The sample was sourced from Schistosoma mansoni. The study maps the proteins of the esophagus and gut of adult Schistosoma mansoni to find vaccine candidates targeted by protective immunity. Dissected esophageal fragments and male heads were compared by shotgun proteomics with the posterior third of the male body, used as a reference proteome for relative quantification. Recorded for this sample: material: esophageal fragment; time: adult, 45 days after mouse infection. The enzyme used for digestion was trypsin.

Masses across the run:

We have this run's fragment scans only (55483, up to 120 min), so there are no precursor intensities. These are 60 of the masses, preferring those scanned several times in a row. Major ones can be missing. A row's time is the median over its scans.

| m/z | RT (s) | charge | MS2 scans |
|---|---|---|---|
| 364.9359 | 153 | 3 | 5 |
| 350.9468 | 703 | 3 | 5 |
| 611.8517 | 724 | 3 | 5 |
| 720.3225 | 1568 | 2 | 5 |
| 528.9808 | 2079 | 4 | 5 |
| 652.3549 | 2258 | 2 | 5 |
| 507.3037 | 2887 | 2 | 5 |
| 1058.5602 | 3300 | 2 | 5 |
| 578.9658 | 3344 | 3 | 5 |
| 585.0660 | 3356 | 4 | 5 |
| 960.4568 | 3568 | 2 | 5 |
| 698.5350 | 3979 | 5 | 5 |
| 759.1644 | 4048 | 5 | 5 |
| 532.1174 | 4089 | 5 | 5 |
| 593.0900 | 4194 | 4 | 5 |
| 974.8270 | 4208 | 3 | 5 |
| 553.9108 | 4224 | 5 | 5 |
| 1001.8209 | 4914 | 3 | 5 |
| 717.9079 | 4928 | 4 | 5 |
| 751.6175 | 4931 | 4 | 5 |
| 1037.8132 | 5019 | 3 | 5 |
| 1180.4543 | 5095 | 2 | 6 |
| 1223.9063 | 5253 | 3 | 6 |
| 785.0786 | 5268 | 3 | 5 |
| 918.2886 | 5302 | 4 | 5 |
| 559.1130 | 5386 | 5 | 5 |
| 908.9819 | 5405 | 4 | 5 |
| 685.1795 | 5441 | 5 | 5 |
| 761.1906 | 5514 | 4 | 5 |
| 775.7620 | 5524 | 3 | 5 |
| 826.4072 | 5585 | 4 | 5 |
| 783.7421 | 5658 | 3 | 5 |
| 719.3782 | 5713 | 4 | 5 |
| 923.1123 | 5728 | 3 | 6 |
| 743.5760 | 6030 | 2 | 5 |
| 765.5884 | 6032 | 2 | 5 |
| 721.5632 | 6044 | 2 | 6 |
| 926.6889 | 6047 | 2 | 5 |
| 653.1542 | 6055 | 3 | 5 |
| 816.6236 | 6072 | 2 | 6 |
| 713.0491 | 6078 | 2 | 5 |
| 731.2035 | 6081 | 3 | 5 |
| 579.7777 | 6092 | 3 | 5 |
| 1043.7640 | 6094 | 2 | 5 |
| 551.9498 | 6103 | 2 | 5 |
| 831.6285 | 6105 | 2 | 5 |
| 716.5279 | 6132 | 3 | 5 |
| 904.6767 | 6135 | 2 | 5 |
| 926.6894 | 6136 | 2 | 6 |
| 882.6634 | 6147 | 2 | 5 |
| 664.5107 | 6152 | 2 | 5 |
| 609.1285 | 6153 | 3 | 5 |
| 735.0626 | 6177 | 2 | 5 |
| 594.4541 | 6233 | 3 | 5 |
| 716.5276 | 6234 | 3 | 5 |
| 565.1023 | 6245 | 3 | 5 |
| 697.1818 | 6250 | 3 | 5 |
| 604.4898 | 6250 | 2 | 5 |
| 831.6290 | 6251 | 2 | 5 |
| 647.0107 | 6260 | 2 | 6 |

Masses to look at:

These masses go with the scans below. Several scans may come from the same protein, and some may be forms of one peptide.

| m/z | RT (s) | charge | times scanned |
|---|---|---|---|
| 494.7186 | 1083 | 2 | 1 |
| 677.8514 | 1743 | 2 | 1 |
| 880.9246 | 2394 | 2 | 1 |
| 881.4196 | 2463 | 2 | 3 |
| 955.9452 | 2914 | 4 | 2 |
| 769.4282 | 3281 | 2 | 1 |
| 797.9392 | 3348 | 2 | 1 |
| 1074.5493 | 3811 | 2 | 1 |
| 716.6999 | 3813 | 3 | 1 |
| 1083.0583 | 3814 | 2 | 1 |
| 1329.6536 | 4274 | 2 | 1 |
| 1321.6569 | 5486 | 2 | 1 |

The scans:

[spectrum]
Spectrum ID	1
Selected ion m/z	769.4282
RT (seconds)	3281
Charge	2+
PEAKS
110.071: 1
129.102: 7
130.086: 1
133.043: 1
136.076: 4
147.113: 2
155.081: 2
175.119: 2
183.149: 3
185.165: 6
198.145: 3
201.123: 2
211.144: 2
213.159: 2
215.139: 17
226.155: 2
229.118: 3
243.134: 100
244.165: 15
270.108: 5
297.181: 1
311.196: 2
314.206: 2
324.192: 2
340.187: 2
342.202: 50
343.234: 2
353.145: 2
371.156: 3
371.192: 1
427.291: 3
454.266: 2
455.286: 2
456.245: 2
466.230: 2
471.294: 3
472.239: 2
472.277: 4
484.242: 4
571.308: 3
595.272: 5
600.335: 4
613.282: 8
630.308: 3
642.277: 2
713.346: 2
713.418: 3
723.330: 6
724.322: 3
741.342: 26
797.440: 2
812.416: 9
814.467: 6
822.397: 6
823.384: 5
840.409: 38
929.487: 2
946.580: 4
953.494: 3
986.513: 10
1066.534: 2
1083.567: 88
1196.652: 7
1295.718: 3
Assignment: LEVLPGDTLEQVPK (firm, 99%)
Explained peaks:
  147.113 y(1)
  244.165 y(2)
  343.234 y(3)
  471.294 y(4)
  600.335 y(5)
  713.418 y(6)
  814.467 y(7)
  929.487 y(8)
  986.513 y(9)
  1083.567 y(10)
  1196.652 y(11)
  1295.718 y(12)
  243.134 b(2)
  342.202 b(3)
  455.286 b(4)
  129.102 y(1)-H2O
  130.086 y(1)-NH3
  226.155 y(2)-H2O
  454.266 y(4)-NH3
  797.440 y(7)-NH3
  456.245 y(8)-H2O++
  1066.534 y(10)-NH3
  324.192 b(3)-H2O
  215.139 a(2)
  314.206 a(3)
  427.291 a(4)
  155.081 internal PG
  183.149 internal LP-CO
  185.165 internal VL-CO
  201.123 internal EV-CO
  211.144 internal LP
  213.159 internal VL
  229.118 internal EV
  270.108 internal PGD
  371.156 internal PGDT
  371.192 internal LEQ
  472.239 internal TLEQ
  484.242 internal PGDTL
  613.282 internal PGDTLE

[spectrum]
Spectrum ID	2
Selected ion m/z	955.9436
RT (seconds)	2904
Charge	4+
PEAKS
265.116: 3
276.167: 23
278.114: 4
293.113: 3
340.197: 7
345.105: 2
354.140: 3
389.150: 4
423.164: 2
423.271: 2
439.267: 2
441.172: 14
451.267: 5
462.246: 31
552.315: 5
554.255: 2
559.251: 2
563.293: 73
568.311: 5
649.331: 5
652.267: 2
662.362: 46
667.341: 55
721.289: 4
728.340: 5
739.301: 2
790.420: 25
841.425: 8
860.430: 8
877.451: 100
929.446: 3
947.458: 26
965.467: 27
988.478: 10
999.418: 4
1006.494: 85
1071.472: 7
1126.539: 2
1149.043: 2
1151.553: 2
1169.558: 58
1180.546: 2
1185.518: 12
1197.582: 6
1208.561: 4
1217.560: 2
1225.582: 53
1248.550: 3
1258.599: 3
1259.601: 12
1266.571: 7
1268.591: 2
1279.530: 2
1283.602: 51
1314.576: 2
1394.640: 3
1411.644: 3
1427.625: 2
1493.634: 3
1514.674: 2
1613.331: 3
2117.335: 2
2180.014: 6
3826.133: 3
Assignment: LISHTDPNSPYPNKVEC[+57.0215]IDDNQNYESQVTWTR (good, 90%)
Explained peaks:
  276.167 y(2)
  462.246 y(3)
  563.293 y(4)
  662.362 y(5)
  790.420 y(6)
  877.451 y(7)
  1006.494 y(8)
  1169.558 y(9)
  1283.602 y(10)
  451.267 b(4)
  552.315 b(5)
  667.341 b(6)
  965.467 b(9)
  1225.582 b(11)
  988.478 y(8)-H2O
  1151.553 y(9)-H2O
  1266.571 y(10)-NH3
  1394.640 y(11)-NH3
  649.331 b(6)-H2O
  860.430 b(8)-H2O
  947.458 b(9)-H2O
  1208.561 b(11)-NH3
  423.271 a(4)
  1197.582 a(11)
  265.116 internal YE-CO
  278.114 internal NY
  293.113 internal YE
  340.197 internal PNK
  345.105 internal DDN
  354.140 internal HTD
  389.150 internal VEC[+57.0215]
  439.267 internal PNKV
  441.172 internal SHTD
  559.251 internal PNSPY
  568.311 internal PNKVE
  728.340 internal PNKVEC[+57.0215]

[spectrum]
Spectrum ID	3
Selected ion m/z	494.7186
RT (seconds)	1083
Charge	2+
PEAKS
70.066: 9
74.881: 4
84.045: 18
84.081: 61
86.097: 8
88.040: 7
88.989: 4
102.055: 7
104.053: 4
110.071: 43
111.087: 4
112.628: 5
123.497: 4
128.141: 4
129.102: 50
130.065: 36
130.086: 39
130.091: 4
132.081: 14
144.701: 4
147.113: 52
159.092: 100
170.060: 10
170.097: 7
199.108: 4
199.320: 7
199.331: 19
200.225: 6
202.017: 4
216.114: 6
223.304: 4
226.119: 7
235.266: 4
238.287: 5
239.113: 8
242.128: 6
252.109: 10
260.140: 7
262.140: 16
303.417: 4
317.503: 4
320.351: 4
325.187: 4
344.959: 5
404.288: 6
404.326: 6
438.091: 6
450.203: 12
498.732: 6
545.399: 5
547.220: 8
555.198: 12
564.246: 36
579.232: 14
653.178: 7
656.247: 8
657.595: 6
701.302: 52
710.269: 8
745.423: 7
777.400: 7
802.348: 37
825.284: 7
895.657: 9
Assignment: WTHNGMDK (firm, 99%)
Explained peaks:
  147.113 y(1)
  262.140 y(2)
  450.203 y(4)
  564.246 y(5)
  701.302 y(6)
  802.348 y(7)
  129.102 y(1)-H2O
  130.086 y(1)-NH3
  547.220 y(5)-NH3
  579.232 b(5)-NH3
  710.269 b(6)-NH3
  260.140 a(2)
  239.113 internal TH
  252.109 internal HN
  84.081 imm K-NH3
  88.040 imm D
  104.053 imm M
  110.071 imm H
  159.092 imm W

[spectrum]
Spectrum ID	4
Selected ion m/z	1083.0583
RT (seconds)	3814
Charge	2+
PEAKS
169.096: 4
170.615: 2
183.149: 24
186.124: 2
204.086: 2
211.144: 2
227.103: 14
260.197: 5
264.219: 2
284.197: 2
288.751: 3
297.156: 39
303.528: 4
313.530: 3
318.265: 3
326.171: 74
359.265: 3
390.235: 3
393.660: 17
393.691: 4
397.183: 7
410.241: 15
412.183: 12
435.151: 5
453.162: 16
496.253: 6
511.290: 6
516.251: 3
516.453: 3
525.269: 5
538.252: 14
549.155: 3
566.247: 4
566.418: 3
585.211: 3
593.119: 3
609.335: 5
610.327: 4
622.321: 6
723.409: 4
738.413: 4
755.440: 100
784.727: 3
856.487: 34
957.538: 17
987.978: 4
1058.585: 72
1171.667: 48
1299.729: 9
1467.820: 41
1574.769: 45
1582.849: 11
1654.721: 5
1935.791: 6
Assignment: QDEPIDPAQITTTPNNAVLK (firm, 99%)
Explained peaks:
  260.197 y(2)
  359.265 y(3)
  755.440 y(7)
  856.487 y(8)
  957.538 y(9)
  1058.585 y(10)
  1171.667 y(11)
  1299.729 y(12)
  1467.820 y(14)
  1582.849 y(15)
  738.413 y(7)-NH3
  453.162 b(4)-NH3
  566.247 b(5)-NH3
  169.096 internal PA
  183.149 internal PI-CO
  211.144 internal PI
  227.103 internal EP
  284.197 internal AVL
  297.156 internal PAQ
  326.171 internal PID
  397.183 internal PNNA
  410.241 internal PAQI
  412.183 internal DPAQ
  496.253 internal PNNAV
  511.290 internal PAQIT
  609.335 internal PNNAVL
  622.321 internal PIDPAQ

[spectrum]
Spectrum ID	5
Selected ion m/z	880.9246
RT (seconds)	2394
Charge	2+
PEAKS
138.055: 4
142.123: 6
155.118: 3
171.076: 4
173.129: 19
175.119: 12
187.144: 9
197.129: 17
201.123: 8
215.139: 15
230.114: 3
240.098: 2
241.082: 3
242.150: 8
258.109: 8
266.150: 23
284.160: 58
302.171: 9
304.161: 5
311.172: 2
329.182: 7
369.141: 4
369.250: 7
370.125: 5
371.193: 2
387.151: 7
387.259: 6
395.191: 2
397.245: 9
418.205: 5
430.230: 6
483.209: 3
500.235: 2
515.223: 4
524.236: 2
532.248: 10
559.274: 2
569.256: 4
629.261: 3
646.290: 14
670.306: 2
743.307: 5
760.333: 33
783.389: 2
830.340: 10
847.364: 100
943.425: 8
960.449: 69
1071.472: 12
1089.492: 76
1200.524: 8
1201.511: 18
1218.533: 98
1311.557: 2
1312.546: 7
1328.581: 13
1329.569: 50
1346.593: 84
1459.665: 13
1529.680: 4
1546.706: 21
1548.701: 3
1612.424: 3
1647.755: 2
Assignment: ITSIQEELSNNNNER (firm, 99%)
Explained peaks:
  175.119 y(1)
  304.161 y(2)
  418.205 y(3)
  532.248 y(4)
  646.290 y(5)
  760.333 y(6)
  847.364 y(7)
  960.449 y(8)
  1089.492 y(9)
  1218.533 y(10)
  1346.593 y(11)
  1459.665 y(12)
  1546.706 y(13)
  1647.755 y(14)
  215.139 b(2)
  302.171 b(3)
  515.223 y(4)-NH3
  629.261 y(5)-NH3
  743.307 y(6)-NH3
  830.340 y(7)-NH3
  943.425 y(8)-NH3
  1071.472 y(9)-H2O
  1200.524 y(10)-H2O
  1201.511 y(10)-NH3
  1328.581 y(11)-H2O
  1329.569 y(11)-NH3
  1529.680 y(13)-NH3
  197.129 b(2)-H2O
  284.160 b(3)-H2O
  397.245 b(4)-H2O
  783.389 b(7)-H2O
  187.144 a(2)
  173.129 internal SI-CO
  201.123 internal SI
  230.114 internal QE-CO
  240.098 internal QE-H2O
  242.150 internal IQ
  258.109 internal QE
  311.172 internal SIQ-H2O
  329.182 internal SIQ
  369.141 internal QEE-H2O
  371.193 internal IQE
  387.151 internal QEE
  430.230 internal TSIQ
  500.235 internal IQEE

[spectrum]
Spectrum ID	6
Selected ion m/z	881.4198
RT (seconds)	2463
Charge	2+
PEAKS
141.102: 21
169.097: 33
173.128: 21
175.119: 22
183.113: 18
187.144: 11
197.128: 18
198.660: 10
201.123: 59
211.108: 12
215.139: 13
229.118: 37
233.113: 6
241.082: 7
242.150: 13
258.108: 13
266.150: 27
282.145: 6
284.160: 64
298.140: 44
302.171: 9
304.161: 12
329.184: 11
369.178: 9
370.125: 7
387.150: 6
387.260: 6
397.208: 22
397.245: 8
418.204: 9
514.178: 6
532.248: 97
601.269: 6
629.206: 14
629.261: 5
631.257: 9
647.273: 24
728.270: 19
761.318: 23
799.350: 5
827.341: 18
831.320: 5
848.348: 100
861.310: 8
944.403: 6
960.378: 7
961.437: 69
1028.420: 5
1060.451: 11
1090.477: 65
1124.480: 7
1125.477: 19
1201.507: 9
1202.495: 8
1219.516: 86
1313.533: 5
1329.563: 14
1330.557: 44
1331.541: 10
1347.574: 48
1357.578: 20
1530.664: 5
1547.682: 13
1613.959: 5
Relative to scan 5, this peptide measures about 0.99 Da heavier. Recurring here: scan 5's b(2), b(3), y(1), y(2), y(3) and y(4). Moved by the same mass: scan 5's y(5) to 647.273, y(6) to 761.318, y(7) to 848.348, y(8) to 961.437, y(9) to 1090.477.
Assignment: ITSIQEELSNN[+0.9840]NNER (good, 95%)
Explained peaks:
  175.119 y(1)
  304.161 y(2)
  418.204 y(3)
  532.248 y(4)
  647.273 y(5)
  761.318 y(6)
  848.348 y(7)
  961.437 y(8)
  1090.477 y(9)
  1219.516 y(10)
  1347.574 y(11)
  1547.682 y(13)
  215.139 b(2)
  302.171 b(3)
  629.261 y(5)-H2O
  831.320 y(7)-NH3
  944.403 y(8)-NH3
  1201.507 y(10)-H2O
  1202.495 y(10)-NH3
  1329.563 y(11)-H2O
  1330.557 y(11)-NH3
  1530.664 y(13)-NH3
  197.128 b(2)-H2O
  284.160 b(3)-H2O
  397.245 b(4)-H2O
  187.144 a(2)
  173.128 internal SI-CO
  183.113 internal SI-H2O
  201.123 internal SI
  242.150 internal IQ
  258.108 internal QE
  329.184 internal SIQ
  387.150 internal QEE

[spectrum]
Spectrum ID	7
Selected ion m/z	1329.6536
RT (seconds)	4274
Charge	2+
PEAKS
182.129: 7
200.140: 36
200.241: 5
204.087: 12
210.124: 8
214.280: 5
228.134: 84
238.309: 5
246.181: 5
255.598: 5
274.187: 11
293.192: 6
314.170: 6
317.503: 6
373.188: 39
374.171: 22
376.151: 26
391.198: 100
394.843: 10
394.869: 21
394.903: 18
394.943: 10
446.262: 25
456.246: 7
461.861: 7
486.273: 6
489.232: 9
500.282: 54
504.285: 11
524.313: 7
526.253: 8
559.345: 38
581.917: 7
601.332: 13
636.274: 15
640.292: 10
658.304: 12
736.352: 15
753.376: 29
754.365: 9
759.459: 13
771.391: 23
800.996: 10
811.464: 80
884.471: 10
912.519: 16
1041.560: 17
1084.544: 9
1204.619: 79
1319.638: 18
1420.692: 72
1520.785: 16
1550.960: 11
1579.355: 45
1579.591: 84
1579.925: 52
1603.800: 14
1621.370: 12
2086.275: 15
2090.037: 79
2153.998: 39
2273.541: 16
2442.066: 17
Assignment: QVYIPYDLM[+15.9949]VTDYETPITPEVR (firm, 99%)
Explained peaks:
  274.187 y(2)
  500.282 y(4)
  811.464 y(7)
  912.519 y(8)
  1041.560 y(9)
  1204.619 y(10)
  1319.638 y(11)
  1420.692 y(12)
  228.134 b(2)
  391.198 b(3)
  504.285 b(4)
  601.332 b(5)
  210.124 b(2)-H2O
  373.188 b(3)-H2O
  374.171 b(3)-NH3
  486.273 b(4)-H2O
  200.140 a(2)
  376.151 internal PYD
  489.232 internal IPYD

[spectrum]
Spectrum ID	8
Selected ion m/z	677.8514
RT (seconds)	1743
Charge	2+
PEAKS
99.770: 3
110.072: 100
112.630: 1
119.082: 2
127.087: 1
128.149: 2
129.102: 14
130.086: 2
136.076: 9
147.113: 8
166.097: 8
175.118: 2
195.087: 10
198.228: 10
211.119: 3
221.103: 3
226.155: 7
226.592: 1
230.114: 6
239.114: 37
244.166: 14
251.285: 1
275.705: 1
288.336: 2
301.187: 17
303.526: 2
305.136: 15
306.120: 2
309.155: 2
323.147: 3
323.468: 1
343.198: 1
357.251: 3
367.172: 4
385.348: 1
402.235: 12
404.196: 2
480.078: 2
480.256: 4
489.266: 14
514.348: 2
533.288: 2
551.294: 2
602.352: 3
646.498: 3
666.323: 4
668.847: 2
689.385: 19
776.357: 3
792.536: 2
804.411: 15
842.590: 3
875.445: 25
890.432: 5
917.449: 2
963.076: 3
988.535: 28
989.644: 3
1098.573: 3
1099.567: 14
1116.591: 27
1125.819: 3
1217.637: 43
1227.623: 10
Assignment: HTQLADSLSTGPK (firm, 99%)
Explained peaks:
  147.113 y(1)
  244.166 y(2)
  301.187 y(3)
  402.235 y(4)
  489.266 y(5)
  602.352 y(6)
  689.385 y(7)
  804.411 y(8)
  875.445 y(9)
  988.535 y(10)
  1116.591 y(11)
  1217.637 y(12)
  239.114 b(2)
  367.172 b(3)
  480.256 b(4)
  551.294 b(5)
  666.323 b(6)
  129.102 y(1)-H2O
  130.086 y(1)-NH3
  226.155 y(2)-H2O
  1098.573 y(11)-H2O
  1099.567 y(11)-NH3
  221.103 b(2)-H2O
  533.288 b(5)-H2O
  211.119 a(2)
  668.847 p-H2O++
  230.114 internal TQ
  343.198 internal TQL
  110.072 imm H

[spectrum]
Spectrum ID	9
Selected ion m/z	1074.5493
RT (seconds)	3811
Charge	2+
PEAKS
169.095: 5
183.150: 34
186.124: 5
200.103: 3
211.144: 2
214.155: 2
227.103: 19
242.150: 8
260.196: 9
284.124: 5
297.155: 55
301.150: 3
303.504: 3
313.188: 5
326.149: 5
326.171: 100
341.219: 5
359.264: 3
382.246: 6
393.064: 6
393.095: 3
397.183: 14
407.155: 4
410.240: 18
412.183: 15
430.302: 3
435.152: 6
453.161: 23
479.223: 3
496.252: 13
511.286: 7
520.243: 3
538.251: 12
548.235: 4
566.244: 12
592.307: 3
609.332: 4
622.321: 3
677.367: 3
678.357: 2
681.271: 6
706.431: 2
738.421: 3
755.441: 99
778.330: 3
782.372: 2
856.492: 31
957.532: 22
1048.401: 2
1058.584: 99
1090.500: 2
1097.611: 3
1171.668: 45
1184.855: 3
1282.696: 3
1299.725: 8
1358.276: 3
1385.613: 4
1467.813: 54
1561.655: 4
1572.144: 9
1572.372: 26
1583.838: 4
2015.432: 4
Compared with scan 4, the neutral mass is about 17.02 Da lighter. The peaks in common include that scan's y(3), y(7), y(8), y(9), y(10), y(11), y(12) and y(14).
Assignment: [-17.0265]-QDEPIDPAQITTTPNNAVLK (firm, 98%)
Explained peaks:
  260.196 y(2)
  359.264 y(3)
  430.302 y(4)
  755.441 y(7)
  856.492 y(8)
  957.532 y(9)
  1058.584 y(10)
  1171.668 y(11)
  1299.725 y(12)
  1467.813 y(14)
  453.161 b(4)
  566.244 b(5)
  681.271 b(6)
  778.330 b(7)
  1090.500 b(10)
  738.421 y(7)-NH3
  1282.696 y(12)-NH3
  677.367 y(13)-NH3++
  435.152 b(4)-H2O
  548.235 b(5)-H2O
  538.251 a(5)
  169.095 internal PA
  183.150 internal PI-CO
  200.103 internal AQ
  211.144 internal PI
  214.155 internal QI-CO
  227.103 internal EP
  242.150 internal QI
  284.124 internal DPA
  297.155 internal PAQ
  313.188 internal AQI
  326.171 internal PID
  397.183 internal PNNA
  410.240 internal PAQI
  412.183 internal DPAQ
  496.252 internal PNNAV
  511.286 internal PAQIT
  609.332 internal PNNAVL
  622.321 internal PIDPAQ

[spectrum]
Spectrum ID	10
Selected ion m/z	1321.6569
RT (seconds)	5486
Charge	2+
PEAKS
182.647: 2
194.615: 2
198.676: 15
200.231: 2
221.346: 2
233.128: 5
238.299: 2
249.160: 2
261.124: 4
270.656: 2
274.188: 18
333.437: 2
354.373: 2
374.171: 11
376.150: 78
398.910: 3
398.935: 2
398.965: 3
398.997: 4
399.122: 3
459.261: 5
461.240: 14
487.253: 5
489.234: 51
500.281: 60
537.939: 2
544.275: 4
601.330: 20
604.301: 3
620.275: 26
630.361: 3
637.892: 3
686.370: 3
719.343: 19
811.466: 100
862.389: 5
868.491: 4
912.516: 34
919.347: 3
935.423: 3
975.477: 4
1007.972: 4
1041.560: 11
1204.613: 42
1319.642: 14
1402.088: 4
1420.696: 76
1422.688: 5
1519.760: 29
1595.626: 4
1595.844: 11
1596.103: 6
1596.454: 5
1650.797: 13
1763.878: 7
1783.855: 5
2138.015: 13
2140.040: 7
Against scan 7, this peptide measures about 15.99 Da lighter. Shared peaks include scan 7's y(2), y(4), y(7), y(8), y(9), y(10), y(11) and y(12).
Assignment: QVYIPYDLMVTDYETPITPEVR (firm, 99%)
Explained peaks:
  274.188 y(2)
  500.281 y(4)
  811.466 y(7)
  912.516 y(8)
  1041.560 y(9)
  1204.613 y(10)
  1319.642 y(11)
  1420.696 y(12)
  1519.760 y(13)
  1650.797 y(14)
  1763.878 y(15)
  601.330 b(5)
  374.171 b(3)-NH3
  487.253 b(4)-NH3
  862.389 b(7)-NH3
  975.477 b(8)-NH3
  233.128 internal PY-CO
  261.124 internal PY
  376.150 internal PYD
  489.234 internal IPYD
  620.275 internal PYDLM
  719.343 internal PYDLMV

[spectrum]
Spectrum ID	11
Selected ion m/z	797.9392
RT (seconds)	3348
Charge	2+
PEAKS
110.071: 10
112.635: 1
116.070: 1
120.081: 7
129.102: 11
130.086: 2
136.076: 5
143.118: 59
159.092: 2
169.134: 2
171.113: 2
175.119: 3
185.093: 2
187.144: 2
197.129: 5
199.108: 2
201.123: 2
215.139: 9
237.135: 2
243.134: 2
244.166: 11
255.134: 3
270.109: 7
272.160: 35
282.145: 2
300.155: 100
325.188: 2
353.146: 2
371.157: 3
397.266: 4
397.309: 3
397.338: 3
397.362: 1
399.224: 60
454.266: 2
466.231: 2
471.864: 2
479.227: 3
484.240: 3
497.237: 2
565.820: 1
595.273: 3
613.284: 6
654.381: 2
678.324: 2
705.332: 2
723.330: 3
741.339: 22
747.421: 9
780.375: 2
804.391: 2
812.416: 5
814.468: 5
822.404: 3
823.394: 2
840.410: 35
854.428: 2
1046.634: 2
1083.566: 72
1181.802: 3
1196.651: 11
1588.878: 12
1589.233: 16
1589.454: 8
Assignment: [+57.0215]-LEVLPGDTLEQVPK (tentative, 40%)
Explained peaks:
  244.166 y(2)
  814.468 y(7)
  1083.566 y(10)
  1196.651 y(11)
  171.113 b(1)
  300.155 b(2)
  399.224 b(3)
  129.102 y(1)-H2O
  130.086 y(1)-NH3
  454.266 y(4)-NH3
  282.145 b(2)-H2O
  143.118 a(1)
  272.160 a(2)
  169.134 internal VP-CO
  187.144 internal TL-CO
  197.129 internal VP
  215.139 internal TL
  243.134 internal LE
  270.109 internal PGD
  325.188 internal QVP
  371.157 internal PGDT
  484.240 internal PGDTL
  613.284 internal PGDTLE

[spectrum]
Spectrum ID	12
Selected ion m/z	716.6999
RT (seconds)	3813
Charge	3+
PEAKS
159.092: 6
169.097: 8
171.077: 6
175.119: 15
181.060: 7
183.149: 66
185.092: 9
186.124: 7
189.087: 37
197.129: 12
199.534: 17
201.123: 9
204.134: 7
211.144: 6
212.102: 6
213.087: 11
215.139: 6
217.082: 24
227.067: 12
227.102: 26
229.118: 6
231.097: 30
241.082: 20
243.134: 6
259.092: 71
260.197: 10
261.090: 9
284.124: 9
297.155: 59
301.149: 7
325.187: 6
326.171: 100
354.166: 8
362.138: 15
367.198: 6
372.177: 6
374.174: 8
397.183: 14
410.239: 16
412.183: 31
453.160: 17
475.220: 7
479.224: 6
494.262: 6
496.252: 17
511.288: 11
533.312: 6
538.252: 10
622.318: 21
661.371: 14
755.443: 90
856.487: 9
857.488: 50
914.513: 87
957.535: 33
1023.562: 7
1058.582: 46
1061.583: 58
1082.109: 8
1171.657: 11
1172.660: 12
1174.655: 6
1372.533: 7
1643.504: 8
The same neutral mass as scan 9, at another charge and at about the same time. Shared peaks include that scan's b(4), y(2), y(7), y(8), y(9), y(10) and y(11).
Assignment: [-17.0265]-QDEPIDPAQITTTPNNAVLK (good, 90%)
Explained peaks:
  260.197 y(2)
  755.443 y(7)
  856.487 y(8)
  957.535 y(9)
  1058.582 y(10)
  1171.657 y(11)
  227.067 b(2)
  453.160 b(4)
  1172.660 y(11) M+1
Probably mixed in: EEIFGPVQC[+57.0215]ILK, 2+, precursor 716.88. Ions: b(2) 259.092, b(3) 372.177, y(4) 533.312, y(5) 661.371, y(7) 857.488, y(8) 914.513, y(9) 1061.583, y(10) 1174.655

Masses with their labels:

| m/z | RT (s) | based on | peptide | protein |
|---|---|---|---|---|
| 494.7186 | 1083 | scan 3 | WTHNGMDK | Basement membrane-specific heparan sulfate proteoglycan core protein (A0A5K4F322) |
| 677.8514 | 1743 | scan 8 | HTQLADSLSTGPK | Basement membrane-specific heparan sulfate proteoglycan core protein (A0A5K4F322) |
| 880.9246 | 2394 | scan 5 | ITSIQEELSNNNNER | Basement membrane-specific heparan sulfate proteoglycan core protein (A0A5K4F322) |
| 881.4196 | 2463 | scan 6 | ITSIQEELSNN[+0.9840]NNER | Basement membrane-specific heparan sulfate proteoglycan core protein (A0A5K4F322) |
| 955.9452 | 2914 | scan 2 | LISHTDPNSPYPNKVEC[+57.0215]IDDNQNYESQVTWTR | Basement membrane-specific heparan sulfate proteoglycan core protein (A0A5K4F322) |
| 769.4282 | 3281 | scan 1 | LEVLPGDTLEQVPK | Basement membrane-specific heparan sulfate proteoglycan core protein (A0A5K4F322) |
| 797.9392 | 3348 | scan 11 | [+57.0215]-LEVLPGDTLEQVPK (only a guess) | Basement membrane-specific heparan sulfate proteoglycan core protein (A0A5K4F322), if the peptide is right |
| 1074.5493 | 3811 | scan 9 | [-17.0265]-QDEPIDPAQITTTPNNAVLK | Basement membrane-specific heparan sulfate proteoglycan core protein (A0A5K4F322) |
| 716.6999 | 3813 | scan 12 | [-17.0265]-QDEPIDPAQITTTPNNAVLK | Basement membrane-specific heparan sulfate proteoglycan core protein (A0A5K4F322) |
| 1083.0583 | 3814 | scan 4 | QDEPIDPAQITTTPNNAVLK | Basement membrane-specific heparan sulfate proteoglycan core protein (A0A5K4F322) |
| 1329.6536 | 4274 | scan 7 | QVYIPYDLM[+15.9949]VTDYETPITPEVR | Basement membrane-specific heparan sulfate proteoglycan core protein (A0A5K4F322) |
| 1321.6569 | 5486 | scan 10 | QVYIPYDLMVTDYETPITPEVR | Basement membrane-specific heparan sulfate proteoglycan core protein (A0A5K4F322) |

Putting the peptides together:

- Scans 1, 2, 3, 4, 5, 6, 7, 8, 9, 10 and 12: 7 peptides of Basement membrane-specific heparan sulfate proteoglycan core protein (A0A5K4F322). These scans cover residues 2402-2414, 2510-2524, 2581-2594, 2597-2656 and 2680-2701 of its 6807 residues. Scan 11 may belong here too.